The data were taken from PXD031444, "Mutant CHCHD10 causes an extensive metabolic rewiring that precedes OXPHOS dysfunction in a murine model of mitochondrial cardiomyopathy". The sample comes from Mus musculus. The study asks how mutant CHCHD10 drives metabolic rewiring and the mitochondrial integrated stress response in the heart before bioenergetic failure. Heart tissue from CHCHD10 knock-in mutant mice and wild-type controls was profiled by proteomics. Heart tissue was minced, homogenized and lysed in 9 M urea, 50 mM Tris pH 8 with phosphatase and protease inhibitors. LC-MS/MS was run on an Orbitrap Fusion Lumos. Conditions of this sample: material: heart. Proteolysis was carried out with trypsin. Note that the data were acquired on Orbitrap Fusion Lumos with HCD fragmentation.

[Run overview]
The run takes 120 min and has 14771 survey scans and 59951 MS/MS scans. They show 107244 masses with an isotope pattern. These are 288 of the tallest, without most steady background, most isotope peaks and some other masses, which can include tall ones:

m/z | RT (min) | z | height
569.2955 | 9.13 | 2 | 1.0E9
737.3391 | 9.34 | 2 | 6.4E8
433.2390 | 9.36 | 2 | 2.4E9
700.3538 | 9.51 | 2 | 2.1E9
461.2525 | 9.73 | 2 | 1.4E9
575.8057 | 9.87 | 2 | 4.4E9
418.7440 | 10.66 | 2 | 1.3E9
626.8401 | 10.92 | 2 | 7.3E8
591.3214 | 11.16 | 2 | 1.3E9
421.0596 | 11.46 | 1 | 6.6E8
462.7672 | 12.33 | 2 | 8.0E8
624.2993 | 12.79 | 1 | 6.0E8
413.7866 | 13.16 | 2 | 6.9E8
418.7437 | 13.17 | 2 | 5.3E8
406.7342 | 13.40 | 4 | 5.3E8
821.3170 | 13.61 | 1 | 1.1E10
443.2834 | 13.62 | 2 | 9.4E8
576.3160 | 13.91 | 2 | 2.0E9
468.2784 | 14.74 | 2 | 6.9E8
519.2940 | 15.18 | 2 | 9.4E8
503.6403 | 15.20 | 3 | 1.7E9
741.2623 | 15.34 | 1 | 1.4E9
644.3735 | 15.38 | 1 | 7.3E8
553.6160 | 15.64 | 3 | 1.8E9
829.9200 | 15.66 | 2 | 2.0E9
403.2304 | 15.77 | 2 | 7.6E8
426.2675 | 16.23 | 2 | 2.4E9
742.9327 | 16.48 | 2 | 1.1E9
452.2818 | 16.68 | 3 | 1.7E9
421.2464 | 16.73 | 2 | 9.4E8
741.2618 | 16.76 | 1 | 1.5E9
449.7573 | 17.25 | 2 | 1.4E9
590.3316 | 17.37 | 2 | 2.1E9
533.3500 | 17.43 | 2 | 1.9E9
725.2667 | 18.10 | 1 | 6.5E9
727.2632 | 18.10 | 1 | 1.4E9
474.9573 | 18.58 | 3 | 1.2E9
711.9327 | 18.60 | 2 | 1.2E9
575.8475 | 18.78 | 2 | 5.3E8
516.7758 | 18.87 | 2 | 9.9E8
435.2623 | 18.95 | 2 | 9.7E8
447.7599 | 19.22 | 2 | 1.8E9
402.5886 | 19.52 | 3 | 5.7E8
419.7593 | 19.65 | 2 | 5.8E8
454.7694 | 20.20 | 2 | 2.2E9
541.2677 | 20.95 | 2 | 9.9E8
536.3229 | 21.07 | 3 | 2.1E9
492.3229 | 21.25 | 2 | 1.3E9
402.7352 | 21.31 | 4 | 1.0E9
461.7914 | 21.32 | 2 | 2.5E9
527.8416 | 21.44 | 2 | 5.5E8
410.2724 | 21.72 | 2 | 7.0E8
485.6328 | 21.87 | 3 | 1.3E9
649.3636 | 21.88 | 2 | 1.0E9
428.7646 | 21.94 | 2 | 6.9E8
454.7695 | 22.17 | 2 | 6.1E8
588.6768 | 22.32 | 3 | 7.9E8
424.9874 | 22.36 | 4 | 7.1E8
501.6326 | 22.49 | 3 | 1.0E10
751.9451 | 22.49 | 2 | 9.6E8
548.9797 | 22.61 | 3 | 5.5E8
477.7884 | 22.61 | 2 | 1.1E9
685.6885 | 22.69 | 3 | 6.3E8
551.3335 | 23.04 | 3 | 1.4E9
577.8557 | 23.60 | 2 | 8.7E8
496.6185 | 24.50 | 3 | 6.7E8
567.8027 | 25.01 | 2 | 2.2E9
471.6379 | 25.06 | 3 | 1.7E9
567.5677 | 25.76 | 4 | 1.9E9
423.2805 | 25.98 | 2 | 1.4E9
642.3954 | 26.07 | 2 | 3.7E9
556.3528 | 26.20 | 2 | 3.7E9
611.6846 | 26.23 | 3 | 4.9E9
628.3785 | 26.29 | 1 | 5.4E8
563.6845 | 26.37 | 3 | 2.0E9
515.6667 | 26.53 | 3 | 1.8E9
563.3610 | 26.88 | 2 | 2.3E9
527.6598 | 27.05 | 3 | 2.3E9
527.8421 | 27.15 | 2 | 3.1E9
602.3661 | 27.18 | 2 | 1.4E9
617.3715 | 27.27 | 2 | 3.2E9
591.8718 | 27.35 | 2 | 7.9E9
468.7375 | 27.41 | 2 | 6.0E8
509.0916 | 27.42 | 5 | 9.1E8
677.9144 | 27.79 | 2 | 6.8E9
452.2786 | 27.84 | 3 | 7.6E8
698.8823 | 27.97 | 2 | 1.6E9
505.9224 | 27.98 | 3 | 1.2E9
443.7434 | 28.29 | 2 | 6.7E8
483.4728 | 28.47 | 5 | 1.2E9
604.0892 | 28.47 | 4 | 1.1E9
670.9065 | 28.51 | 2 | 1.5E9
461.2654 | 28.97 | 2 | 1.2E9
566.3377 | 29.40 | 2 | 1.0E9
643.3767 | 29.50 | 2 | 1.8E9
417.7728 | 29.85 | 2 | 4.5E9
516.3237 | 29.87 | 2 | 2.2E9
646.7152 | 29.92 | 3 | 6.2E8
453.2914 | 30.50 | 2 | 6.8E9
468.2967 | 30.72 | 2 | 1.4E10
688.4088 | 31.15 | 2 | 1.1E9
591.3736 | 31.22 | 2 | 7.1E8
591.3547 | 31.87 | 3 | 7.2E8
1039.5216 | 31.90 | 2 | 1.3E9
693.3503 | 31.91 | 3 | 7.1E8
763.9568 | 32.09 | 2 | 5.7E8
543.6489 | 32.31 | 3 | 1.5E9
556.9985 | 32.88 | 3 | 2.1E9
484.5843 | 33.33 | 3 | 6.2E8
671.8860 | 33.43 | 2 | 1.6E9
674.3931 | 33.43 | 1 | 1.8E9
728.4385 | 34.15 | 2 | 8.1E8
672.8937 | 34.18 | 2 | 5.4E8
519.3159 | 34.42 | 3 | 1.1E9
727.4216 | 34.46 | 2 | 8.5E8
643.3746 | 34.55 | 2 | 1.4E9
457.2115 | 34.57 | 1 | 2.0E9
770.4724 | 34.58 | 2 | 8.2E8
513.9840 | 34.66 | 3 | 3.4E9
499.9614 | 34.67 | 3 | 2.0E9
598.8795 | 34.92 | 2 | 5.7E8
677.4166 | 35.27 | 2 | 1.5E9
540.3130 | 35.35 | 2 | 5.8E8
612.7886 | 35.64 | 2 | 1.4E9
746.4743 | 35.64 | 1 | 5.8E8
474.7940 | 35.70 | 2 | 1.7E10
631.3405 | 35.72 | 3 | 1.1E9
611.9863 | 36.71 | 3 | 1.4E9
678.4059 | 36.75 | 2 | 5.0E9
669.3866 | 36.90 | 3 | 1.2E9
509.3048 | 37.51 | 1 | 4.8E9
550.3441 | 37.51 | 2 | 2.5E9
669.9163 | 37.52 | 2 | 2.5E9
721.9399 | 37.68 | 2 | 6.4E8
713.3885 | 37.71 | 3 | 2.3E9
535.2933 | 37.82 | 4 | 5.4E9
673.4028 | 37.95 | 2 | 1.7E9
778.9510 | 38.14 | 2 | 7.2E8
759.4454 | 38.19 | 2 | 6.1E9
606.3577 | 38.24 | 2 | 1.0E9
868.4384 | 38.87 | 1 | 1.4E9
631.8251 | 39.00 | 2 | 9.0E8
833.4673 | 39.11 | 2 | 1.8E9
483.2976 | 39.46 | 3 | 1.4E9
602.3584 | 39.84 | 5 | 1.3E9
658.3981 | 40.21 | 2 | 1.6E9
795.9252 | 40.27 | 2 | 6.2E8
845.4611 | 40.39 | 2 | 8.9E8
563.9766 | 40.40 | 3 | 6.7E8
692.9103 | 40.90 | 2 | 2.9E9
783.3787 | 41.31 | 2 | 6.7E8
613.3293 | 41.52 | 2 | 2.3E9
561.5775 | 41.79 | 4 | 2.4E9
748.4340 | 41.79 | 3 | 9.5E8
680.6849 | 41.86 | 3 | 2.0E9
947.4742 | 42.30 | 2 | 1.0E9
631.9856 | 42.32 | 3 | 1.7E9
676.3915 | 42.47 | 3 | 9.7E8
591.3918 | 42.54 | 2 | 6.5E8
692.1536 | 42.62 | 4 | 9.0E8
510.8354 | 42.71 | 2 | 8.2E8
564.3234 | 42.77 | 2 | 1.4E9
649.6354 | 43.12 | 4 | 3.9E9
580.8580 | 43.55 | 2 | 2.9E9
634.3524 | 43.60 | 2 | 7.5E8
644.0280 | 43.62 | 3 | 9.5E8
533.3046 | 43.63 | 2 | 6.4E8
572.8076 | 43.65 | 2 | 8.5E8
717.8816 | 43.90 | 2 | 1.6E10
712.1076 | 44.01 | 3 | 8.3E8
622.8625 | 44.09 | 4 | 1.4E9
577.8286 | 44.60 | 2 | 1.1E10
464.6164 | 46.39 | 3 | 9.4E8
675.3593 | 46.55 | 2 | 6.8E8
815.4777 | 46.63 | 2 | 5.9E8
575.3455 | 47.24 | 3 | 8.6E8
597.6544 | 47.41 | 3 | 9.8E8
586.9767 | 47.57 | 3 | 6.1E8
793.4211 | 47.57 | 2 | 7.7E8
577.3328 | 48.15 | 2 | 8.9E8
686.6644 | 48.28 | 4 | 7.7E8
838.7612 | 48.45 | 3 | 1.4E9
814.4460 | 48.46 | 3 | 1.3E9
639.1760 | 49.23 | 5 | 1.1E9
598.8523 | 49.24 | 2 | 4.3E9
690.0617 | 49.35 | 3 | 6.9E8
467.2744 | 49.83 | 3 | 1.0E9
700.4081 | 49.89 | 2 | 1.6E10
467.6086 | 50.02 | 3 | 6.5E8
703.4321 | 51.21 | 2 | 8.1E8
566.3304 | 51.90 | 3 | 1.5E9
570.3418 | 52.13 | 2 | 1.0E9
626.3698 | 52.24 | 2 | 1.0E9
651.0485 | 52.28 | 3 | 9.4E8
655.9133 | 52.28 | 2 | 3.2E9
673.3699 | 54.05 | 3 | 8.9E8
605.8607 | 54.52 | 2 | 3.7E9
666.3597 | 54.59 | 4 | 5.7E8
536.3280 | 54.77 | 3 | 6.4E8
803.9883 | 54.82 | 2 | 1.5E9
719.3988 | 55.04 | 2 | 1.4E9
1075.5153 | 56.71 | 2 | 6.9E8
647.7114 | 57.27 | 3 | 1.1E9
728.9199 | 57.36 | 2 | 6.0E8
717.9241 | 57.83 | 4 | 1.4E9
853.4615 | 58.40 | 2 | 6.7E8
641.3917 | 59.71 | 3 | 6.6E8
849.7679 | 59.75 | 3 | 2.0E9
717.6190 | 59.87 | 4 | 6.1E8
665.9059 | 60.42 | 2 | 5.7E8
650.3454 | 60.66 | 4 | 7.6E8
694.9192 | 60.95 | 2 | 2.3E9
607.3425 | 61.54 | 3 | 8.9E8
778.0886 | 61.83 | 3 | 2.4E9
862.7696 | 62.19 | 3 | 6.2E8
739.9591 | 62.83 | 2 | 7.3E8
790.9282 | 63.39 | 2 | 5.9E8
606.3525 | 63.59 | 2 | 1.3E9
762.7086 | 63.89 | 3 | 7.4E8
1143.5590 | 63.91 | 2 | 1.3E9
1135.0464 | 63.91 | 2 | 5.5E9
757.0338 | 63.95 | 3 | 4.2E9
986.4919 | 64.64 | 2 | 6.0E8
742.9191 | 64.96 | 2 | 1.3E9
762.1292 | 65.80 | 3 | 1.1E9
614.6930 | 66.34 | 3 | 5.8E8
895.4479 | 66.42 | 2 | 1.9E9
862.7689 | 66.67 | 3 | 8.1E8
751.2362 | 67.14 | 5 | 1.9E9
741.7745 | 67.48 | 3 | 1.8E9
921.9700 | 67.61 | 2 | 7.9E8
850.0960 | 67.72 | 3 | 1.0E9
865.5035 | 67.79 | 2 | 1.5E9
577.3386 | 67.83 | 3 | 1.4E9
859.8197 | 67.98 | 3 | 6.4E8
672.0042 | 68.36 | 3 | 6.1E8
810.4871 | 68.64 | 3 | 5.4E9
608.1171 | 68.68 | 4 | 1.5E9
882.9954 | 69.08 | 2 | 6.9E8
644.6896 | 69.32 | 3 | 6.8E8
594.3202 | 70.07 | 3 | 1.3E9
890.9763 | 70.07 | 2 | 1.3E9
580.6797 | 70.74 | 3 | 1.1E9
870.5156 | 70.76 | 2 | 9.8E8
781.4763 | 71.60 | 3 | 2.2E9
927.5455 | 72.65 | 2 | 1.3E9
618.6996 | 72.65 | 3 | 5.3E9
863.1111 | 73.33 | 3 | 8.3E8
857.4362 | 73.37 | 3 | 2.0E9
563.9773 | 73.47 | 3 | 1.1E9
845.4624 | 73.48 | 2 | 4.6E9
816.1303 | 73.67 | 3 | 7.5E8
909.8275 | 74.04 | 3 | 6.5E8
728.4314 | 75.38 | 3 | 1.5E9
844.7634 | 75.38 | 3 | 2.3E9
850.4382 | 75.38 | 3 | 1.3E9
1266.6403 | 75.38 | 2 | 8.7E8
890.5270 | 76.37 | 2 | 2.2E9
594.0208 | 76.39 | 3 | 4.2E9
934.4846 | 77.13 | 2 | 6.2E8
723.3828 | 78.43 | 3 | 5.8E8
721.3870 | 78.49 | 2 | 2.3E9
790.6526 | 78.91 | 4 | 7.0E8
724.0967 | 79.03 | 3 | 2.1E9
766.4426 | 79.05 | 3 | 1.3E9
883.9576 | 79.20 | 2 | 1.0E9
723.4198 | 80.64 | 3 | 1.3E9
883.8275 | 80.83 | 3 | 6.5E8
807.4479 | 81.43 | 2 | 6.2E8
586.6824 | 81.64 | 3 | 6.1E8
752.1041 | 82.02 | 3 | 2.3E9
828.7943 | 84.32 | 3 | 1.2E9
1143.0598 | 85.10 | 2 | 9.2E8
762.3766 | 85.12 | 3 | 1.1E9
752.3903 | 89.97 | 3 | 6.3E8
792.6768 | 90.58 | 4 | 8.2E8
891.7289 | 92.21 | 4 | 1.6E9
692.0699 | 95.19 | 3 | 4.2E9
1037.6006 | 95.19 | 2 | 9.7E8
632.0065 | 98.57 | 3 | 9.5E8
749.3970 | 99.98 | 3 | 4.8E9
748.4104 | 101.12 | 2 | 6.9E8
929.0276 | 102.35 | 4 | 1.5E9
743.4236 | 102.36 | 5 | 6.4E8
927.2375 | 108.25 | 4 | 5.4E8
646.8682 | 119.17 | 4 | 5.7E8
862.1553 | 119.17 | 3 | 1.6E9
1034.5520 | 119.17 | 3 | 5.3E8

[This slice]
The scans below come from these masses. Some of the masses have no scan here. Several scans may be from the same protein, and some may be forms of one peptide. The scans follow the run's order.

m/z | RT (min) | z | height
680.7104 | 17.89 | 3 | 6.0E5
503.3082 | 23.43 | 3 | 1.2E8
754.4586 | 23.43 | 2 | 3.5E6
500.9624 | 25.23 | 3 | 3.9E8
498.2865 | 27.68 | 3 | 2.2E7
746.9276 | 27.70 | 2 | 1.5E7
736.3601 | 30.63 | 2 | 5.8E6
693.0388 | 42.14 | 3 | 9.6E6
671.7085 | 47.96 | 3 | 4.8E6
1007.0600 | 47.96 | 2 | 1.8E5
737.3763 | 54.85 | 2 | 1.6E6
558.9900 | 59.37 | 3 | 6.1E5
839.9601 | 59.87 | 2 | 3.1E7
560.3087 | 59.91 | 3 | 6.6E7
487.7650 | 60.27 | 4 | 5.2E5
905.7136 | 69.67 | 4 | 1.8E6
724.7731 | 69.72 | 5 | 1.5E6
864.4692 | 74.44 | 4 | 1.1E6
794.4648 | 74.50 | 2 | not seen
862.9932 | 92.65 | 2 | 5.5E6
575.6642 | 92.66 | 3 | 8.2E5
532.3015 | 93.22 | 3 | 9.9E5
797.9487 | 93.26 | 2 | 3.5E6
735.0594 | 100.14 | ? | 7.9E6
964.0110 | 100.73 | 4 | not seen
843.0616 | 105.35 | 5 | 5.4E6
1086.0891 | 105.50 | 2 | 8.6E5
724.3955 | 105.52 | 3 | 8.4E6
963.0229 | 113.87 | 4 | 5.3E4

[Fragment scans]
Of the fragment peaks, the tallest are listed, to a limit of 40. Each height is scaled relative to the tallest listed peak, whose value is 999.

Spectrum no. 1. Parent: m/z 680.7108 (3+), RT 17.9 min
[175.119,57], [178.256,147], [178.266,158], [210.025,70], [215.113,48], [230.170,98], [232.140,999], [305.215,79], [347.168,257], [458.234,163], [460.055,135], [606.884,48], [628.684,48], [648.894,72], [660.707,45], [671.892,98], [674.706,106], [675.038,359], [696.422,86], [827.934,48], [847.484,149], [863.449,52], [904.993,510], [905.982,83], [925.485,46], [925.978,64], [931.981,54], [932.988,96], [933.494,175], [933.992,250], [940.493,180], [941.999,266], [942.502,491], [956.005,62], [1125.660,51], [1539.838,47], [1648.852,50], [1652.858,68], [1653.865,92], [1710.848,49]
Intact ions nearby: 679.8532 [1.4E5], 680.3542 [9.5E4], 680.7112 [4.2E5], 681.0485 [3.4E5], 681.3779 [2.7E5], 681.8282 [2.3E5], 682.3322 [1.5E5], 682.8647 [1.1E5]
Peaks accounted for:
| m/z | ion |
|---|---|
| 175.119 | y(1) |
| 232.140 | y(2) |
| 347.168 | y(3) |
| 458.234 | y(8)²⁺ |
| 1125.660 | b(4) |
| 847.484 | b(9)²⁺ |
| 904.993 | b(10)²⁺ |
| 215.113 | y(2)-NH3 |
| 674.706 | prec-H2O³⁺ |
| 675.038 | prec-NH3³⁺ |
| 305.215 | tag ion |
Assignment: [TMTpro]-MK[TMTpro]QEPVRTDDGR
Posterior probability: 0.90

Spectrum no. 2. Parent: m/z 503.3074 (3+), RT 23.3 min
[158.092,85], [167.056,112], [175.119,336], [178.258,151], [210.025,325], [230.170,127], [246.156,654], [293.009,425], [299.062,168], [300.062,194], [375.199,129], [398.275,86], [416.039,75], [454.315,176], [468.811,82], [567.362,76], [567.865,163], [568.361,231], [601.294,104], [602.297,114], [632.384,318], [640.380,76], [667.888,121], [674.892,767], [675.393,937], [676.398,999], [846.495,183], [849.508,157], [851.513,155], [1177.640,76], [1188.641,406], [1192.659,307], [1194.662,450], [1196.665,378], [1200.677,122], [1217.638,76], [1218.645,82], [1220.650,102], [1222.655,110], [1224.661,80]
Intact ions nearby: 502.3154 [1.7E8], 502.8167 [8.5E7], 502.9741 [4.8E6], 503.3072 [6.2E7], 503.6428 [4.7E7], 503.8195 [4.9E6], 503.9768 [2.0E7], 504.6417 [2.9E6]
Peaks accounted for:
| m/z | ion |
|---|---|
| 175.119 | y(1) |
| 246.156 | y(2) |
| 375.199 | y(3) |
| 601.294 | y(5) |
| 454.315 | b(3)²⁺ |
| 567.362 | b(5)²⁺ |
| 158.092 | y(1)-NH3 |
Assignment: [TMTpro]-GK[TMTpro]LPEEAR
Posterior probability: 0.98

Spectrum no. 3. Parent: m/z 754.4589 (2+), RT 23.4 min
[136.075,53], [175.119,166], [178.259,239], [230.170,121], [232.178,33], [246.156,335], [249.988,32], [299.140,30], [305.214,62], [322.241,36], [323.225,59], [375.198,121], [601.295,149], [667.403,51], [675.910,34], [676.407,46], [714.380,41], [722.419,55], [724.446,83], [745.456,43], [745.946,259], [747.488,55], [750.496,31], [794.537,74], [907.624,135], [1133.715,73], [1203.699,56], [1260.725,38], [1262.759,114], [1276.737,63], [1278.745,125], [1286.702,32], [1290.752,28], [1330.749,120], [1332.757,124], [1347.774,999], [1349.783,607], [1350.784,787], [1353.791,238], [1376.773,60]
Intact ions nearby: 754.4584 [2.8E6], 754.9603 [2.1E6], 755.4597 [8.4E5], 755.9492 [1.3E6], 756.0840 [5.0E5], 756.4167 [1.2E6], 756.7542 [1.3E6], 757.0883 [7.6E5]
The same neutral mass as scan 2, in a different charge state and at about the same time. Recurring here: scan 2's y(1), y(2), y(3) and y(5).
Peaks accounted for:
| m/z | ion |
|---|---|
| 175.119 | y(1) |
| 246.156 | y(2) |
| 375.198 | y(3) |
| 601.295 | y(5) |
| 714.380 | y(6) |
| 794.537 | b(2) |
| 907.624 | b(3) |
| 1133.715 | b(5) |
| 1262.759 | b(6) |
| 667.403 | b(7)²⁺ |
| 745.456 | prec-H2O²⁺ |
| 745.946 | prec-NH3²⁺ |
| 305.214 | tag ion |
Assignment: [TMTpro]-GK[TMTpro]LPEEAR
Posterior probability: 0.99

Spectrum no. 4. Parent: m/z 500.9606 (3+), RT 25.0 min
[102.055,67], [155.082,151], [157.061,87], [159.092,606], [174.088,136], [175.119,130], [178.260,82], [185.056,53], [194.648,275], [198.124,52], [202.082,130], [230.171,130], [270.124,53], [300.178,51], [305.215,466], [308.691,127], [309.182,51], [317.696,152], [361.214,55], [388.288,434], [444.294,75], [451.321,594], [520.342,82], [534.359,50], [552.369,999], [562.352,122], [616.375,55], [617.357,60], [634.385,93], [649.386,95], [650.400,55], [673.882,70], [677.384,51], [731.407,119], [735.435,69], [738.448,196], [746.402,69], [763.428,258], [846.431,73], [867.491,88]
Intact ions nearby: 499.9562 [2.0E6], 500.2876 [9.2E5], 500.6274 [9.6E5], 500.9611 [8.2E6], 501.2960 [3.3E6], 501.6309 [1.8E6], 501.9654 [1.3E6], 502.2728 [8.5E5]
Peaks accounted for:
| m/z | ion |
|---|---|
| 451.321 | y(1) |
| 552.369 | y(2) |
| 738.448 | y(3) |
| 867.491 | y(4) |
| 650.400 | y(5)²⁺ |
| 202.082 | b(2) |
| 634.385 | b(3) |
| 317.696 | b(3)²⁺ |
| 763.428 | b(4) |
| 534.359 | y(2)-H2O |
| 361.214 | y(3)-NH3²⁺ |
| 185.056 | b(2)-NH3 |
| 616.375 | b(3)-H2O |
| 617.357 | b(3)-NH3 |
| 308.691 | b(3)-H2O²⁺ |
| 309.182 | b(3)-NH3²⁺ |
| 746.402 | b(4)-NH3 |
| 174.088 | a(2) |
| 735.435 | a(4) |
| 520.342 | int SK[TMTpro] |
| 562.352 | int K[TMTpro]E |
| 649.386 | int SK[TMTpro]E |
| 102.055 | imm(E) |
| 159.092 | imm(W) |
| 305.215 | tag ion |
Assignment: NSK[TMTpro]EWTK[TMTpro]
Posterior probability: 0.99

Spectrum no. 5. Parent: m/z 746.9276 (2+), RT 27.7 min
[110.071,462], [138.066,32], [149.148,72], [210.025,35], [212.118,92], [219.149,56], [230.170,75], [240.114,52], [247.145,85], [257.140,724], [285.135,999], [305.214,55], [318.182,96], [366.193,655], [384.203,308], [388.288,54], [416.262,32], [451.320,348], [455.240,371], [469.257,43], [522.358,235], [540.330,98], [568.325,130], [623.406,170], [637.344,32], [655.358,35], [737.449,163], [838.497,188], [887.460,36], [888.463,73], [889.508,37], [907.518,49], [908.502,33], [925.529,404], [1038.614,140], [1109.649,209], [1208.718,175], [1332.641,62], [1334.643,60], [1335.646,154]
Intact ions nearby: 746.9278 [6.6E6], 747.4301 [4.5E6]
Peaks accounted for:
| m/z | ion |
|---|---|
| 451.320 | y(1) |
| 522.358 | y(2) |
| 623.406 | y(3) |
| 737.449 | y(4) |
| 838.497 | y(5) |
| 925.529 | y(6) |
| 1038.614 | y(7) |
| 1109.649 | y(8) |
| 1208.718 | y(9) |
| 285.135 | b(2) |
| 384.203 | b(3) |
| 455.240 | b(4) |
| 568.325 | b(5) |
| 655.358 | b(6) |
| 907.518 | y(6)-H2O |
| 908.502 | y(6)-NH3 |
| 366.193 | b(3)-H2O |
| 637.344 | b(6)-H2O |
| 257.140 | a(2) |
| 540.330 | a(5) |
| 219.149 | int FV-CO |
| 247.145 | int FV |
| 318.182 | int FVA |
| 110.071 | imm(H) |
| 305.214 | tag ion |
Assignment: HFVALSTNTAK[TMTpro]
Posterior probability: 0.99

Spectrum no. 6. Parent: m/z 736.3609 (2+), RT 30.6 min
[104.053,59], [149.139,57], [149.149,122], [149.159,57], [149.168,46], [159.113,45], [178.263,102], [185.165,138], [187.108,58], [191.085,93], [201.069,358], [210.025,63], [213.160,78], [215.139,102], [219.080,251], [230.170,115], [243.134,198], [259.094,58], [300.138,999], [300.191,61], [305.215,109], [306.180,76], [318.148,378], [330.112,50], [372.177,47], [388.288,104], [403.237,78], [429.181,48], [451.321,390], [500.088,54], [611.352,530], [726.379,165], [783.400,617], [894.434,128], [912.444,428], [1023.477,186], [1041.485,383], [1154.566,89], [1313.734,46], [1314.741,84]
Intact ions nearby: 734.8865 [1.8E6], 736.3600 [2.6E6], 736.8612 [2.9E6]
Peaks accounted for:
| m/z | ion |
|---|---|
| 451.321 | y(1) |
| 611.352 | y(2) |
| 726.379 | y(3) |
| 783.400 | y(4) |
| 912.444 | y(5) |
| 1041.485 | y(6) |
| 1154.566 | y(7) |
| 219.080 | b(2) |
| 318.148 | b(3) |
| 894.434 | y(5)-H2O |
| 1023.477 | y(6)-H2O |
| 201.069 | b(2)-H2O |
| 300.138 | b(3)-H2O |
| 191.085 | a(2) |
| 159.113 | int SV-CO |
| 185.165 | int VI-CO |
| 187.108 | int SV |
| 213.160 | int VI |
| 215.139 | int IE-CO |
| 243.134 | int IE |
| 259.094 | int EE |
| 300.191 | int SVI |
| 372.177 | int IEE |
| 104.053 | imm(M) |
| 305.215 | tag ion |
Assignment: MSVIEEGDC[Carbamidomethyl]K[TMTpro]
Posterior probability: 0.99

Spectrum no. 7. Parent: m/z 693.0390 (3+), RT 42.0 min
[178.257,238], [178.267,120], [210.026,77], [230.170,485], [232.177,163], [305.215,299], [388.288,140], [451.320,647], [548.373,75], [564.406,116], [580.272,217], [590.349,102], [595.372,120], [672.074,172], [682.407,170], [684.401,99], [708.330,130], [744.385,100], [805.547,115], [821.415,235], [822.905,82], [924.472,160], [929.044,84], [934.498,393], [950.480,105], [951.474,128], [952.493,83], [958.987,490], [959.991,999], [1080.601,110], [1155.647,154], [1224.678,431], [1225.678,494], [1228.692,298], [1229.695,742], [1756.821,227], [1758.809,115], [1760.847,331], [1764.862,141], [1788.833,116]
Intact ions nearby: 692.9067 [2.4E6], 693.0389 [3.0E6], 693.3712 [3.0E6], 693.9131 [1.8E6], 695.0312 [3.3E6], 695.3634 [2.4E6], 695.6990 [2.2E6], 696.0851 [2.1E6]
Peaks accounted for:
| m/z | ion |
|---|---|
| 451.320 | y(1) |
| 595.372 | y(3) |
| 682.407 | y(4) |
| 744.385 | y(11)²⁺ |
| 590.349 | b(3) |
| 305.215 | tag ion |
Assignment: [TMTpro]-GVEAARDNMFSGSK[TMTpro]
Posterior probability: 0.90

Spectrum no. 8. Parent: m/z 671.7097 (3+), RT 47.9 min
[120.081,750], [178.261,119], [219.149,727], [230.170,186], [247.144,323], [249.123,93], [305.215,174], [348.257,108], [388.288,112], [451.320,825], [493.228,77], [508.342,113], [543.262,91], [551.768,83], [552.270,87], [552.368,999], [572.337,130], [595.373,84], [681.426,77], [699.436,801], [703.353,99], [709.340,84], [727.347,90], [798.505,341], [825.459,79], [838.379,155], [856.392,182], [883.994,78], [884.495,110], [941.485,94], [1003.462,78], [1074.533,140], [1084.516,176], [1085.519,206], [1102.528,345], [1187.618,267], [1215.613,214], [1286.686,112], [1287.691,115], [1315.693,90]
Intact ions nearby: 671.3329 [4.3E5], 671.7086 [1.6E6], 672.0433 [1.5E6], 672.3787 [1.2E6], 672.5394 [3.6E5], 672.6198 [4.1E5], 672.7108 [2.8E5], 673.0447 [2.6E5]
Peaks accounted for:
| m/z | ion |
|---|---|
| 451.320 | y(1) |
| 552.368 | y(2) |
| 699.436 | y(3) |
| 798.505 | y(4) |
| 883.994 | y(13)²⁺ |
| 247.144 | b(2) |
| 703.353 | b(6) |
| 1102.528 | b(10) |
| 551.768 | b(10)²⁺ |
| 1215.613 | b(11) |
| 681.426 | y(3)-H2O |
| 1084.516 | b(10)-H2O |
| 219.149 | a(2) |
| 1074.533 | a(10) |
| 1187.618 | a(11) |
| 249.123 | int FT |
| 120.081 | imm(F) |
| 305.215 | tag ion |
| 552.270 | b(10)²⁺ 13C |
| 884.495 | y(13)²⁺ 13C |
| 1085.519 | b(10)-H2O 13C |
Assignment: VFEGNRPTNSIVFTK[TMTpro]
Posterior probability: 0.99

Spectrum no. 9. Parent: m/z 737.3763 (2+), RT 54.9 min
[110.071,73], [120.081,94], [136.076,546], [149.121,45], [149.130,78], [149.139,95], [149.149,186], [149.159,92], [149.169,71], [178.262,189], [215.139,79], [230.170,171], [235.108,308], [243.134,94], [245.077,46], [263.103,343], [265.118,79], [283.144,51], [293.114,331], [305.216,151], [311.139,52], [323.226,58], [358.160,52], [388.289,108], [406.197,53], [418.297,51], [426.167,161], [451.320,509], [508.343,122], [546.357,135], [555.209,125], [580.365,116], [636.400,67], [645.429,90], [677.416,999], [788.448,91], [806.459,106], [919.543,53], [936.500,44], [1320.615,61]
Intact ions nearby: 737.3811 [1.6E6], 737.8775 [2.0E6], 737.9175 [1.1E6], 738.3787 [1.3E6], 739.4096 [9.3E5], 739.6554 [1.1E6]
Peaks accounted for:
| m/z | ion |
|---|---|
| 451.320 | y(1) |
| 580.365 | y(2) |
| 677.416 | y(3) |
| 806.459 | y(4) |
| 919.543 | y(5) |
| 263.103 | b(2) |
| 426.167 | b(3) |
| 555.209 | b(4) |
| 788.448 | y(4)-H2O |
| 235.108 | a(2) |
| 215.139 | int EL-CO |
| 243.134 | int EL |
| 265.118 | int YE-CO |
| 283.144 | int FY-CO |
| 293.114 | int YE |
| 311.139 | int FY |
| 406.197 | int YEL |
| 120.081 | imm(F) |
| 136.076 | imm(Y) |
| 305.216 | tag ion |
Assignment: DFYELEPEK[TMTpro]
Posterior probability: 0.99

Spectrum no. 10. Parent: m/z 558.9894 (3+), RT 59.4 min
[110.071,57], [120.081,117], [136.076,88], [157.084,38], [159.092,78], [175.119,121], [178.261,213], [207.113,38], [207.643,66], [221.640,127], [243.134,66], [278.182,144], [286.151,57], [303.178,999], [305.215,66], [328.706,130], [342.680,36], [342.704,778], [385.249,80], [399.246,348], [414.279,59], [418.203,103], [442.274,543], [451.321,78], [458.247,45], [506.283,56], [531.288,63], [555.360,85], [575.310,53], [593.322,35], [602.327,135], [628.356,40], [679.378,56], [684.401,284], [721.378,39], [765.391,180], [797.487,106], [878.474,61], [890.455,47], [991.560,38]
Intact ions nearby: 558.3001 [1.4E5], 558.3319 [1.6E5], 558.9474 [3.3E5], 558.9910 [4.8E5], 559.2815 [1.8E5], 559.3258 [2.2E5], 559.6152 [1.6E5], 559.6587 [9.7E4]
Peaks accounted for:
| m/z | ion |
|---|---|
| 175.119 | y(1) |
| 303.178 | y(2) |
| 418.203 | y(3) |
| 531.288 | y(4) |
| 602.327 | y(5) |
| 765.391 | y(6) |
| 878.474 | y(7) |
| 991.560 | y(8) |
| 442.274 | b(1) |
| 221.640 | b(1)²⁺ |
| 555.360 | b(2) |
| 278.182 | b(2)²⁺ |
| 684.401 | b(3) |
| 342.704 | b(3)²⁺ |
| 797.487 | b(4) |
| 399.246 | b(4)²⁺ |
| 286.151 | y(2)-NH3 |
| 414.279 | a(1) |
| 243.134 | int LE |
| 110.071 | imm(H) |
| 136.076 | imm(Y) |
| 305.215 | tag ion |
Assignment: [TMTpro]-HLEIIYAIN[Deamidated]QR
Posterior probability: 0.99

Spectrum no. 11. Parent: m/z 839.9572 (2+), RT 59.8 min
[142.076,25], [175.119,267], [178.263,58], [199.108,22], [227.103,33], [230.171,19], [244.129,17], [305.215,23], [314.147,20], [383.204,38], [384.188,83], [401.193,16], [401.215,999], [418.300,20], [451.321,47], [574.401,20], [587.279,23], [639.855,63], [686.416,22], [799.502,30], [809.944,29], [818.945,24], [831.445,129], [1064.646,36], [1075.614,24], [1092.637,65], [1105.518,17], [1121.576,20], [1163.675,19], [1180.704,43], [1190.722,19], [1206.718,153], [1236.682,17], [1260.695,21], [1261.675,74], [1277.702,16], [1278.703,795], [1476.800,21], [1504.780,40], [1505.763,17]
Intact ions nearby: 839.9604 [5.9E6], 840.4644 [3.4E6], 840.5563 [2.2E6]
Peaks accounted for:
| m/z | ion |
|---|---|
| 175.119 | y(1) |
| 401.215 | y(3) |
| 587.279 | y(5) |
| 1105.518 | y(9) |
| 418.300 | b(1) |
| 574.401 | b(2) |
| 1092.637 | b(6) |
| 1163.675 | b(7) |
| 1278.703 | b(8) |
| 639.855 | b(8)²⁺ |
| 383.204 | y(3)-H2O |
| 384.188 | y(3)-NH3 |
| 686.416 | b(3)-NH3 |
| 799.502 | b(4)-NH3 |
| 1075.614 | b(6)-NH3 |
| 1260.695 | b(8)-H2O |
| 1261.675 | b(8)-NH3 |
| 1064.646 | a(6) |
| 831.445 | prec-NH3²⁺ |
| 199.108 | int PE-CO |
| 227.103 | int PE |
| 305.215 | tag ion |
Assignment: [TMTpro]-LRELFEADPER
Posterior probability: 0.99

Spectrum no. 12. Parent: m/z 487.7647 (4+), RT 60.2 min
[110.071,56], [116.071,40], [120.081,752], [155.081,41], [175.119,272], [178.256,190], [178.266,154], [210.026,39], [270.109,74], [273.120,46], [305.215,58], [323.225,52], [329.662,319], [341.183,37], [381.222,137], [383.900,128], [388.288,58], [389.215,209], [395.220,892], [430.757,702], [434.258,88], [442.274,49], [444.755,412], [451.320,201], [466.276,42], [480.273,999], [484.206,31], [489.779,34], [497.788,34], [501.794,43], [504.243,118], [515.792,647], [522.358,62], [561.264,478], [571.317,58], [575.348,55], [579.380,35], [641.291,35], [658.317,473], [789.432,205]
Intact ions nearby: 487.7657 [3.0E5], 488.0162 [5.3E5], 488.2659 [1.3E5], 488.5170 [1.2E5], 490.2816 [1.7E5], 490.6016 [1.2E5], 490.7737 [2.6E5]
Peaks accounted for:
| m/z | ion |
|---|---|
| 175.119 | y(1) |
| 389.215 | y(3) |
| 504.243 | y(4) |
| 561.264 | y(5) |
| 658.317 | y(6) |
| 329.662 | y(6)²⁺ |
| 442.274 | b(1) |
| 789.432 | b(4) |
| 395.220 | b(4)²⁺ |
| 444.755 | b(5)²⁺ |
| 480.273 | b(6)²⁺ |
| 515.792 | b(7)²⁺ |
| 273.120 | y(2)-NH3 |
| 641.291 | y(6)-NH3 |
| 155.081 | int PG |
| 270.109 | int PGD |
| 484.206 | int PGDVD |
| 110.071 | imm(H) |
| 120.081 | imm(F) |
| 305.215 | tag ion |
Assignment: [TMTpro]-HLD[Dehydrated]HVAALFPGDVDR
Posterior probability: 0.85

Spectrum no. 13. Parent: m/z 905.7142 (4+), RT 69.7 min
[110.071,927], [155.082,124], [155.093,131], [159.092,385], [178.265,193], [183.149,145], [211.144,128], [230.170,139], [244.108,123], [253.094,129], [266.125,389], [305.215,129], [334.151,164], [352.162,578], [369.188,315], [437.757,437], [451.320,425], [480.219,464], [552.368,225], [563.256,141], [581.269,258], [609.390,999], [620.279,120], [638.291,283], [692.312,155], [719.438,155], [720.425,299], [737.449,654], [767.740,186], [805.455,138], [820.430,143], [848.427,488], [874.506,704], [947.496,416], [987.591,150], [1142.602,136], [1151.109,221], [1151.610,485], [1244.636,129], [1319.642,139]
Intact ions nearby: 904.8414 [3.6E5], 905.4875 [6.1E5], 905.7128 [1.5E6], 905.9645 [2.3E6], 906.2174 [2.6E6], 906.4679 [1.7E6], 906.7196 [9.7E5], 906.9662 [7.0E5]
Peaks accounted for:
| m/z | ion |
|---|---|
| 451.320 | y(1) |
| 552.368 | y(2) |
| 609.390 | y(3) |
| 737.449 | y(4) |
| 874.506 | y(5) |
| 437.757 | y(5)²⁺ |
| 987.591 | y(6) |
| 805.455 | y(11)²⁺ |
| 1151.109 | y(18)²⁺ |
| 767.740 | y(18)³⁺ |
| 352.162 | b(3) |
| 480.219 | b(4) |
| 581.269 | b(5) |
| 638.291 | b(6) |
| 848.427 | b(8) |
| 947.496 | b(9) |
| 1319.642 | b(12) |
| 719.438 | y(4)-H2O |
| 720.425 | y(4)-NH3 |
| 1142.602 | y(18)-NH3²⁺ |
| 334.151 | b(3)-H2O |
| 563.256 | b(5)-H2O |
| 620.279 | b(6)-H2O |
| 820.430 | a(8) |
| 155.082 | int GP |
| 183.149 | int PI-CO |
| 211.144 | int PI |
| 244.108 | int WG |
| 253.094 | int DH |
| 266.125 | int HQ |
| 110.071 | imm(H) |
| 159.092 | imm(W) |
| 305.215 | tag ion |
| 1151.610 | y(18)²⁺ 13C |
Assignment: VDHQTGPIVWGEPGTNGQHAFYQLIHQGTK[TMTpro]
Posterior probability: 0.90

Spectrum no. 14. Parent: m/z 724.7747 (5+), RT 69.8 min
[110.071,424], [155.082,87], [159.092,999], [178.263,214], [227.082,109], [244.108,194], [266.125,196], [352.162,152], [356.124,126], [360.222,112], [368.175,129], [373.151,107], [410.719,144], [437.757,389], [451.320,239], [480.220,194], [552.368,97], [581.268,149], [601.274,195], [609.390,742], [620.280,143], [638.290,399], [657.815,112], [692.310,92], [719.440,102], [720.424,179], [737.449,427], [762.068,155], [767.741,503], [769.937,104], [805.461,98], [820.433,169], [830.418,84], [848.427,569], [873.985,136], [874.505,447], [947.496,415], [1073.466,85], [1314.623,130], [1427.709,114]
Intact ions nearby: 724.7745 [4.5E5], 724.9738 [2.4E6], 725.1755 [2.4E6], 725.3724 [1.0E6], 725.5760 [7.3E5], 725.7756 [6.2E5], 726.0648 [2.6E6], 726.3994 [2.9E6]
The same neutral mass as scan 13, in a different charge state and at about the same time. The peaks in common include that scan's y(1), y(2), y(3), y(4), y(5), y(5)²⁺, y(11)²⁺ and y(18)³⁺.
Peaks accounted for:
| m/z | ion |
|---|---|
| 451.320 | y(1) |
| 552.368 | y(2) |
| 609.390 | y(3) |
| 737.449 | y(4) |
| 874.505 | y(5) |
| 437.757 | y(5)²⁺ |
| 769.937 | y(10)²⁺ |
| 805.461 | y(11)²⁺ |
| 873.985 | y(12)²⁺ |
| 767.741 | y(18)³⁺ |
| 352.162 | b(3) |
| 480.220 | b(4) |
| 581.268 | b(5) |
| 638.290 | b(6) |
| 368.175 | b(7)²⁺ |
| 848.427 | b(8) |
| 947.496 | b(9) |
| 719.440 | y(4)-H2O |
| 720.424 | y(4)-NH3 |
| 360.222 | y(4)-H2O²⁺ |
| 620.280 | b(6)-H2O |
| 830.418 | b(8)-H2O |
| 820.433 | a(8) |
| 155.082 | int GP |
| 244.108 | int WG |
| 266.125 | int HQ |
| 373.151 | int WGE |
| 110.071 | imm(H) |
| 159.092 | imm(W) |
Assignment: VDHQTGPIVWGEPGTNGQHAFYQLIHQGTK[TMTpro]
Posterior probability: 0.99

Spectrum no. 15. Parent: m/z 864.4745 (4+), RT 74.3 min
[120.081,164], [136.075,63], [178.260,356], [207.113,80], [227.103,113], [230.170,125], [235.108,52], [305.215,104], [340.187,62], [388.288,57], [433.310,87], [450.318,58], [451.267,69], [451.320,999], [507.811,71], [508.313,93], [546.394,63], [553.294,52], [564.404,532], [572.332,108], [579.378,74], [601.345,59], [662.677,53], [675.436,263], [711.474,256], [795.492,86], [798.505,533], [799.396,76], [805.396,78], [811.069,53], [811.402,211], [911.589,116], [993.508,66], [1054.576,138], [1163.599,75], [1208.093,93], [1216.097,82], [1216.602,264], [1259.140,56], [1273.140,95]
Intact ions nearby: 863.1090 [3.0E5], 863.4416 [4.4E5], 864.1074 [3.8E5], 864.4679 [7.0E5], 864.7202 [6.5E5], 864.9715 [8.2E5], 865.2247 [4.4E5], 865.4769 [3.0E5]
Peaks accounted for:
| m/z | ion |
|---|---|
| 451.320 | y(1) |
| 564.404 | y(2) |
| 711.474 | y(3) |
| 798.505 | y(4) |
| 911.589 | y(5) |
| 433.310 | b(1) |
| 546.394 | b(2) |
| 675.436 | b(3) |
| 451.267 | b(5)²⁺ |
| 507.811 | b(6)²⁺ |
| 572.332 | b(7)²⁺ |
| 1216.097 | b(21)²⁺ |
| 811.069 | b(21)³⁺ |
| 207.113 | int SF-CO |
| 227.103 | int EP |
| 235.108 | int SF |
| 340.187 | int IEP |
| 120.081 | imm(F) |
| 305.215 | tag ion |
Assignment: [TMTpro]-KIEPELEGSSAVTSHDSSTNGLISFIK[TMTpro]
Posterior probability: 0.85

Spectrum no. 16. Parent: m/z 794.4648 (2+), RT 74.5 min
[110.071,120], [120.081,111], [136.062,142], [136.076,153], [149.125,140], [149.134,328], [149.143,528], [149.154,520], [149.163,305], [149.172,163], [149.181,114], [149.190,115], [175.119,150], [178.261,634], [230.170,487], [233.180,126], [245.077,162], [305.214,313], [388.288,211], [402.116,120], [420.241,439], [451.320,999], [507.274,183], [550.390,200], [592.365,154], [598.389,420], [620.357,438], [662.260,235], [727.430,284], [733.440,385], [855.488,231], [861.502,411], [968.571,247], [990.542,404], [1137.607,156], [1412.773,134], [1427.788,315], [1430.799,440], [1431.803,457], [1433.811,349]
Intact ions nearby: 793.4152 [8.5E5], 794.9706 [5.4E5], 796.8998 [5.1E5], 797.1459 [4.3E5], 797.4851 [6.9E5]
Peaks accounted for:
| m/z | ion |
|---|---|
| 451.320 | y(1) |
| 598.389 | y(2) |
| 727.430 | y(3) |
| 855.488 | y(4) |
| 968.571 | y(5) |
| 420.241 | b(1) |
| 507.274 | b(2) |
| 620.357 | b(3) |
| 733.440 | b(4) |
| 861.502 | b(5) |
| 990.542 | b(6) |
| 1137.607 | b(7) |
| 592.365 | a(3) |
| 120.081 | imm(F) |
| 305.214 | tag ion |
Assignment: [TMTpro]-DSLLQEFK[TMTpro]
Posterior probability: 0.99

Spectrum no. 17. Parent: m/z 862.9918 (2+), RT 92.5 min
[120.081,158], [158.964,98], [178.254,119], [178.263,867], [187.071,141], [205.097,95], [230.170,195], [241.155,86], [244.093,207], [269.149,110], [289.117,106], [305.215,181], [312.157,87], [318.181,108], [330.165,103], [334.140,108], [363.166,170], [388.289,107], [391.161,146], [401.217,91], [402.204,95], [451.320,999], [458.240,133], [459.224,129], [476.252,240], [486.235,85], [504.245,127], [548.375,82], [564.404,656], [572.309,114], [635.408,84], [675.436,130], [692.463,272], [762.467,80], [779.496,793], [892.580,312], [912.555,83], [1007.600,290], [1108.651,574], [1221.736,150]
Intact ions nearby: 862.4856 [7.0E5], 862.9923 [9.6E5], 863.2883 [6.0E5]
Peaks accounted for:
| m/z | ion |
|---|---|
| 451.320 | y(1) |
| 564.404 | y(2) |
| 692.463 | y(3) |
| 779.496 | y(4) |
| 892.580 | y(5) |
| 1007.600 | y(6) |
| 1108.651 | y(7) |
| 1221.736 | y(8) |
| 504.245 | b(5) |
| 675.436 | y(3)-NH3 |
| 762.467 | y(4)-NH3 |
| 486.235 | b(5)-H2O |
| 476.252 | a(5) |
| 187.071 | int GE |
| 205.097 | int GF |
| 244.093 | int GEG |
| 312.157 | int LTD-H2O |
| 318.181 | int GFL |
| 330.165 | int LTD |
| 334.140 | int EGF |
| 391.161 | int GEGF |
| 120.081 | imm(F) |
| 305.215 | tag ion |
Assignment: IGEGFLTDLSQLK[TMTpro]
Posterior probability: 0.99

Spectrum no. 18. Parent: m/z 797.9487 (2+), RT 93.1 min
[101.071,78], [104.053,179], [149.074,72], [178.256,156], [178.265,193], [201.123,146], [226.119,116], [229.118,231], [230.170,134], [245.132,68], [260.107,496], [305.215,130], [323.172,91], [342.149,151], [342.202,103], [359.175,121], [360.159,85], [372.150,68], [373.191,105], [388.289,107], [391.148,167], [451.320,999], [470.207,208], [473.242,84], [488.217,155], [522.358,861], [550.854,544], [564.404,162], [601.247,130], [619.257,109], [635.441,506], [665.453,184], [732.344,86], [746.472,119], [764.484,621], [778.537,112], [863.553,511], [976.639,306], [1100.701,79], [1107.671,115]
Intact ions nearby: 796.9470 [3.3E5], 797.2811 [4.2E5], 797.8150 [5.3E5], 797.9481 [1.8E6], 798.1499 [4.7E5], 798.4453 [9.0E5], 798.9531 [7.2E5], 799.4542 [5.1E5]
Peaks accounted for:
| m/z | ion |
|---|---|
| 451.320 | y(1) |
| 522.358 | y(2) |
| 635.441 | y(3) |
| 764.484 | y(4) |
| 863.553 | y(5) |
| 976.639 | y(6) |
| 1107.671 | y(7) |
| 229.118 | b(2) |
| 360.159 | b(3) |
| 488.217 | b(4) |
| 619.257 | b(5) |
| 732.344 | b(6) |
| 746.472 | y(4)-H2O |
| 342.149 | b(3)-H2O |
| 470.207 | b(4)-H2O |
| 601.247 | b(5)-H2O |
| 201.123 | a(2) |
| 245.132 | int ML |
| 260.107 | int MQ |
| 342.202 | int LVE |
| 359.175 | int VMQ |
| 373.191 | int QML |
| 391.148 | int MQM |
| 473.242 | int MLVE |
| 101.071 | imm(Q) |
| 104.053 | imm(M) |
| 305.215 | tag ion |
Assignment: EVMQMLVELAK[TMTpro]
Posterior probability: 0.99

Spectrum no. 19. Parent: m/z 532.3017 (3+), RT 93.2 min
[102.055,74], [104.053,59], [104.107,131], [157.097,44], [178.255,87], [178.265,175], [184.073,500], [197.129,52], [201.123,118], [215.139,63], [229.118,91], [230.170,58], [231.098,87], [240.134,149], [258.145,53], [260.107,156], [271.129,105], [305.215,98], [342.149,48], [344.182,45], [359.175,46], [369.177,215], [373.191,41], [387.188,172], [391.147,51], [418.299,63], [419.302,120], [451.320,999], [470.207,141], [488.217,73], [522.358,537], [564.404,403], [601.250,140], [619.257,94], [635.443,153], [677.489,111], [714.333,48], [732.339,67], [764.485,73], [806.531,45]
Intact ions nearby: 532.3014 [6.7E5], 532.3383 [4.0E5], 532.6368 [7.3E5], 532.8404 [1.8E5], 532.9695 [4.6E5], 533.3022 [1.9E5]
The same neutral mass as scan 18, at another charge and at about the same time. Recurring here: that scan's b(2), b(4), b(5), b(6), y(1), y(2), y(3) and y(4).
Peaks accounted for:
| m/z | ion |
|---|---|
| 451.320 | y(1) |
| 522.358 | y(2) |
| 635.443 | y(3) |
| 764.485 | y(4) |
| 229.118 | b(2) |
| 488.217 | b(4) |
| 619.257 | b(5) |
| 732.339 | b(6) |
| 342.149 | b(3)-H2O |
| 470.207 | b(4)-H2O |
| 601.250 | b(5)-H2O |
| 714.333 | b(6)-H2O |
| 102.055 | a(1) |
| 201.123 | a(2) |
| 260.107 | int MQ |
| 359.175 | int VMQ |
| 373.191 | int QML |
| 391.147 | int MQM |
| 104.053 | imm(M) |
| 305.215 | tag ion |
Assignment: EVMQMLVELAK[TMTpro]
Posterior probability: 0.99

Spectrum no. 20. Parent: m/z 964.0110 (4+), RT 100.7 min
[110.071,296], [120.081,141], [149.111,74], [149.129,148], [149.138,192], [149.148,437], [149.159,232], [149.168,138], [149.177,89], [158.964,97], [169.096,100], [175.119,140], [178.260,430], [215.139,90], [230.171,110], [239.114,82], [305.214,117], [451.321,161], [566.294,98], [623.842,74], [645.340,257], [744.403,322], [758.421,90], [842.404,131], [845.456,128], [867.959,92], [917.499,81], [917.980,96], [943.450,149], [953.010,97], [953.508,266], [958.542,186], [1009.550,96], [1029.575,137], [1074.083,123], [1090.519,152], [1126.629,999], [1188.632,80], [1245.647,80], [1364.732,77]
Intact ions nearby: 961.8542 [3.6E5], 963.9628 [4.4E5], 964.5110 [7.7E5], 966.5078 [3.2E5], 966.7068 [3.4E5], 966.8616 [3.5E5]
Peaks accounted for:
| m/z | ion |
|---|---|
| 175.119 | y(1) |
| 645.340 | y(5) |
| 758.421 | y(6) |
| 845.456 | y(7) |
| 958.542 | y(8) |
| 1029.575 | y(9) |
| 1126.629 | y(10) |
| 1364.732 | y(12) |
| 917.980 | y(16)²⁺ |
| 566.294 | b(2) |
| 842.404 | b(4) |
| 943.450 | b(5) |
| 1090.519 | b(6) |
| 867.959 | b(9)²⁺ |
| 917.499 | b(10)²⁺ |
| 953.010 | b(11)²⁺ |
| 1009.550 | b(12)²⁺ |
| 623.842 | y(11)-NH3²⁺ |
| 169.096 | int PA |
| 239.114 | int TH |
| 110.071 | imm(H) |
| 120.081 | imm(F) |
| 305.214 | tag ion |
| 953.508 | b(11)²⁺ 13C |
Assignment: [TMTpro]-TC[Carbamidomethyl]FETFPDK[TMTpro]VAIQLNDTHPALSIPELMR picked at isotope +1
Posterior probability: 0.55
Could also be: [TMTpro]-TC[Carbamidomethyl]FETFPDK[TMTpro]VAIQLN[Deamidated]DTHPALSIPELMR 0.25; [TMTpro]-TC[Carbamidomethyl]FETFPDK[TMTpro]VAIQ[Deamidated]LNDTHPALSIPELMR 0.20

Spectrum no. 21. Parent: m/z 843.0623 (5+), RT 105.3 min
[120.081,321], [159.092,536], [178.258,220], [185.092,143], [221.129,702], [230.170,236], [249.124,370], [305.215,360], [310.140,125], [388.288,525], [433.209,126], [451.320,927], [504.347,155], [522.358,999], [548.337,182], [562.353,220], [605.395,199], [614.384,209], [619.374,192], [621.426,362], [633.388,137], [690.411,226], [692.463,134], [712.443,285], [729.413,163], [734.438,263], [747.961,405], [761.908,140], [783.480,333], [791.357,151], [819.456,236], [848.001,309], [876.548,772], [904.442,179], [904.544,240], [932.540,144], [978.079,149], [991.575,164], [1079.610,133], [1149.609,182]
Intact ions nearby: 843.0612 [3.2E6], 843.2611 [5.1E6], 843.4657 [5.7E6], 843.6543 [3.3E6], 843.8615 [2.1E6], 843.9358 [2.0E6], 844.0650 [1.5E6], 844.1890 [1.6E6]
Peaks accounted for:
| m/z | ion |
|---|---|
| 451.320 | y(1) |
| 522.358 | y(2) |
| 621.426 | y(3) |
| 692.463 | y(4) |
| 876.548 | y(6) |
| 991.575 | y(7) |
| 712.443 | y(8)²⁺ |
| 747.961 | y(9)²⁺ |
| 783.480 | y(10)²⁺ |
| 848.001 | y(11)²⁺ |
| 904.544 | y(12)²⁺ |
| 978.079 | y(13)²⁺ |
| 249.124 | b(2) |
| 504.347 | y(2)-H2O |
| 433.209 | b(4)-H2O |
| 791.357 | b(7)-H2O |
| 904.442 | b(8)-H2O |
| 221.129 | a(2) |
| 185.092 | int PS |
| 548.337 | int K[TMTpro]D |
| 562.353 | int K[TMTpro]E |
| 605.395 | int TAK[TMTpro] |
| 619.374 | int AK[TMTpro]D |
| 633.388 | int AK[TMTpro]E |
| 690.411 | int AAK[TMTpro]D |
| 734.438 | int ETAK[TMTpro] |
| 120.081 | imm(F) |
| 159.092 | imm(W) |
| 305.215 | tag ion |
Assignment: TFTTQETITNAETAK[TMTpro]EWFLEAAK[TMTpro]DPSAVAK[TMTpro]
Posterior probability: 0.90

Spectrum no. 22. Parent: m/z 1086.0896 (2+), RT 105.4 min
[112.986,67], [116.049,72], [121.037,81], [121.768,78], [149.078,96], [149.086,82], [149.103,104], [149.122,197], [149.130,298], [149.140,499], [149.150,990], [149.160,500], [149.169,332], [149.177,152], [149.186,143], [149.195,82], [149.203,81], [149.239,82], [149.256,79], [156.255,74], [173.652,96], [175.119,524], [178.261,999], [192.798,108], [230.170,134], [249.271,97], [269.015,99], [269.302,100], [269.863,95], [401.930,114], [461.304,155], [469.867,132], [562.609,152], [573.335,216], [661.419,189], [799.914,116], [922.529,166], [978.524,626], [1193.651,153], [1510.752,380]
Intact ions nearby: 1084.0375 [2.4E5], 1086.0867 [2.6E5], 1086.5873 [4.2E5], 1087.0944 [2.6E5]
Peaks accounted for:
| m/z | ion |
|---|---|
| 175.119 | y(1) |
| 573.335 | y(5) |
| 978.524 | y(8) |
| 1510.752 | y(13) |
| 661.419 | b(3) |
| 922.529 | b(5) |
| 1193.651 | b(8) |
| 799.914 | b(11)²⁺ |
Assignment: LK[TMTpro]DFNVGDYIEAVLDR
Posterior probability: 0.75

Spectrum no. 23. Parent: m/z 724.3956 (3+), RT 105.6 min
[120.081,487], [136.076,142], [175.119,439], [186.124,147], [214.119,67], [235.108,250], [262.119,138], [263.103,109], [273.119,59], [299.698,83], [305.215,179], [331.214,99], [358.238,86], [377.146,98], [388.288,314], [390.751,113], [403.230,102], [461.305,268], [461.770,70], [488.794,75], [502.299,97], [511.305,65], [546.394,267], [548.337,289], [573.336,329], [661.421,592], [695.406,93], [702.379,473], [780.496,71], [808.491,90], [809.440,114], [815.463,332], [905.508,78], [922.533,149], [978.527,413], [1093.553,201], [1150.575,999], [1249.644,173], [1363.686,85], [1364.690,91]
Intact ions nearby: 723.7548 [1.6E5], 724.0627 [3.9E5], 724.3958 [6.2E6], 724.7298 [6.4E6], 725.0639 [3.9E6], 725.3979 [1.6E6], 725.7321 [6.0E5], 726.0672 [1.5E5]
Peaks accounted for:
| m/z | ion |
|---|---|
| 175.119 | y(1) |
| 403.230 | y(3) |
| 502.299 | y(4) |
| 573.336 | y(5) |
| 702.379 | y(6) |
| 815.463 | y(7) |
| 978.527 | y(8) |
| 1093.553 | y(9) |
| 1150.575 | y(10) |
| 1249.644 | y(11) |
| 1363.686 | y(12) |
| 546.394 | b(2) |
| 661.421 | b(3) |
| 331.214 | b(3)²⁺ |
| 808.491 | b(4) |
| 922.533 | b(5) |
| 461.770 | b(5)²⁺ |
| 511.305 | b(6)²⁺ |
| 273.119 | y(2)-NH3 |
| 905.508 | b(5)-NH3 |
| 780.496 | a(4) |
| 186.124 | int NV-CO |
| 214.119 | int NV |
| 235.108 | int DF-CO |
| 262.119 | int FN |
| 263.103 | int DF |
| 377.146 | int DFN |
| 548.337 | int K[TMTpro]D |
| 695.406 | int K[TMTpro]DF |
| 120.081 | imm(F) |
| 136.076 | imm(Y) |
| 305.215 | tag ion |
| 1364.690 | y(12) 13C |
Assignment: LK[TMTpro]DFNVGDYIEAVLDR
Posterior probability: 0.99

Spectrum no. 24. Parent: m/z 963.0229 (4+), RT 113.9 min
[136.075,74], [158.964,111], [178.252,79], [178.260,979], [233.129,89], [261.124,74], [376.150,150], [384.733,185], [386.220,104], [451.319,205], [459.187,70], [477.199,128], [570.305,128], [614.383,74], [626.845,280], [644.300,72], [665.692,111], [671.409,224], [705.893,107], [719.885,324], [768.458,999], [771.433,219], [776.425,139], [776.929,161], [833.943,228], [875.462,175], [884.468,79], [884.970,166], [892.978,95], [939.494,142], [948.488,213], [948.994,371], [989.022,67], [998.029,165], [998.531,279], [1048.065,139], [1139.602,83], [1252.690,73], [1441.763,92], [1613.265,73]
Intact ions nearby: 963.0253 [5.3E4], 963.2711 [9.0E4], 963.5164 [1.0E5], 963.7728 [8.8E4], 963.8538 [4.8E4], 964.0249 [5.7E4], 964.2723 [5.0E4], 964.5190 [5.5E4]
Peaks accounted for:
| m/z | ion |
|---|---|
| 451.319 | y(1) |
| 614.383 | y(2) |
| 671.409 | y(3) |
| 768.458 | y(4) |
| 384.733 | y(4)²⁺ |
| 771.433 | b(4) |
| 386.220 | b(4)²⁺ |
| 1139.602 | b(8) |
| 570.305 | b(8)²⁺ |
| 1252.690 | b(9) |
| 626.845 | b(9)²⁺ |
| 719.885 | b(10)²⁺ |
| 776.425 | b(11)²⁺ |
| 833.943 | b(12)²⁺ |
| 884.468 | b(13)²⁺ |
| 948.488 | b(14)²⁺ |
| 998.029 | b(15)²⁺ |
| 875.462 | b(13)-H2O²⁺ |
| 939.494 | b(14)-H2O²⁺ |
| 989.022 | b(15)-H2O²⁺ |
| 233.129 | int PY-CO |
| 261.124 | int PY |
| 376.150 | int PYD |
| 477.199 | int PYDT |
| 136.075 | imm(Y) |
| 776.929 | b(11)²⁺ 13C |
| 884.970 | b(13)²⁺ 13C |
| 948.994 | b(14)²⁺ 13C |
| 998.531 | b(15)²⁺ 13C |
Assignment: [TMTpro]-VEHTPDGVLWLDTQVVLAMPYDTPVPGYK[TMTpro]
Posterior probability: 0.90

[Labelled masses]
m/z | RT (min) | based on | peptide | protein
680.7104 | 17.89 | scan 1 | [TMTpro]-MK[TMTpro]QEPVRTDDGR | Rhob
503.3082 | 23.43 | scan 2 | [TMTpro]-GK[TMTpro]LPEEAR | Gpi
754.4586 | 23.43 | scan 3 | [TMTpro]-GK[TMTpro]LPEEAR | Gpi
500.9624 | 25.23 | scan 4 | NSK[TMTpro]EWTK[TMTpro] | Pygb
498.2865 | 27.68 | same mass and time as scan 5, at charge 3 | HFVALSTNTAK[TMTpro] | Gpi
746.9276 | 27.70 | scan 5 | HFVALSTNTAK[TMTpro] | Gpi
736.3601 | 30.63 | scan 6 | MSVIEEGDC[Carbamidomethyl]K[TMTpro] | Pygb
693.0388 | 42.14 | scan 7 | [TMTpro]-GVEAARDNMFSGSK[TMTpro] | Gpi
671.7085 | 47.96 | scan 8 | VFEGNRPTNSIVFTK[TMTpro] | Gpi
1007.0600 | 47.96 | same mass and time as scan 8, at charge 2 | VFEGNRPTNSIVFTK[TMTpro] | Gpi
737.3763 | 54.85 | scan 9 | DFYELEPEK[TMTpro] | Pygb
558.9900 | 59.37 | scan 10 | [TMTpro]-HLEIIYAIN[Deamidated]QR | Pygb
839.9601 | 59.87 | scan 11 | [TMTpro]-LRELFEADPER | Gpi
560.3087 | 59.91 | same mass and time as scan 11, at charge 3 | [TMTpro]-LRELFEADPER | Gpi
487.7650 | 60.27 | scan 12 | [TMTpro]-HLD[Dehydrated]HVAALFPGDVDR | Pygb
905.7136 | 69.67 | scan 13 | VDHQTGPIVWGEPGTNGQHAFYQLIHQGTK[TMTpro] | Gpi
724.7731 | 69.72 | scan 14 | VDHQTGPIVWGEPGTNGQHAFYQLIHQGTK[TMTpro] | Gpi
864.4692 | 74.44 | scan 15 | [TMTpro]-KIEPELEGSSAVTSHDSSTNGLISFIK[TMTpro] | Gpi
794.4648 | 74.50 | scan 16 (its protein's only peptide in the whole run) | [TMTpro]-DSLLQEFK[TMTpro] | Ambp (rests on one peptide)
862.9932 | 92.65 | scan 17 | IGEGFLTDLSQLK[TMTpro] | Pygb
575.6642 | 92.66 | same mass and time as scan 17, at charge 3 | IGEGFLTDLSQLK[TMTpro] | Pygb
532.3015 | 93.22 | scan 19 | EVMQMLVELAK[TMTpro] | Gpi
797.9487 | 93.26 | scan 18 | EVMQMLVELAK[TMTpro] | Gpi
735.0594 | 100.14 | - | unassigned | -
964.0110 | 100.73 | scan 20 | [TMTpro]-TC[Carbamidomethyl]FETFPDK[TMTpro]VAIQLNDTHPALSIPELMR picked at isotope +1 (uncertain) | Pygb
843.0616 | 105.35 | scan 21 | TFTTQETITNAETAK[TMTpro]EWFLEAAK[TMTpro]DPSAVAK[TMTpro] | Gpi
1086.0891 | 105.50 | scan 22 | LK[TMTpro]DFNVGDYIEAVLDR (uncertain) | Pygb, if the peptide is right
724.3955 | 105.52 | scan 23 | LK[TMTpro]DFNVGDYIEAVLDR | Pygb
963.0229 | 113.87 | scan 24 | [TMTpro]-VEHTPDGVLWLDTQVVLAMPYDTPVPGYK[TMTpro] | Pygb

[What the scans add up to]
- Scans 2, 3, 5, 7, 8, 11, 13, 14, 15, 18, 19 and 21: 9 peptides of Glucose-6-phosphate isomerase (Gpi, P06745). These scans cover residues 26-36, 63-73, 76-89, 212-252, 371-400, 439-446, 467-481 and 524-550 of its 558 residues.
- Scans 4, 6, 9, 10, 12, 17, 20, 23 and 24: 9 peptides of Glycogen phosphorylase, brain form (Pygb, Q8CI94). These scans cover residues 207-235, 255-270, 325-352, 400-425, 429-438, 471-479, 508-520 and 794-800 of its 843 residues. Scan 22 may belong here too.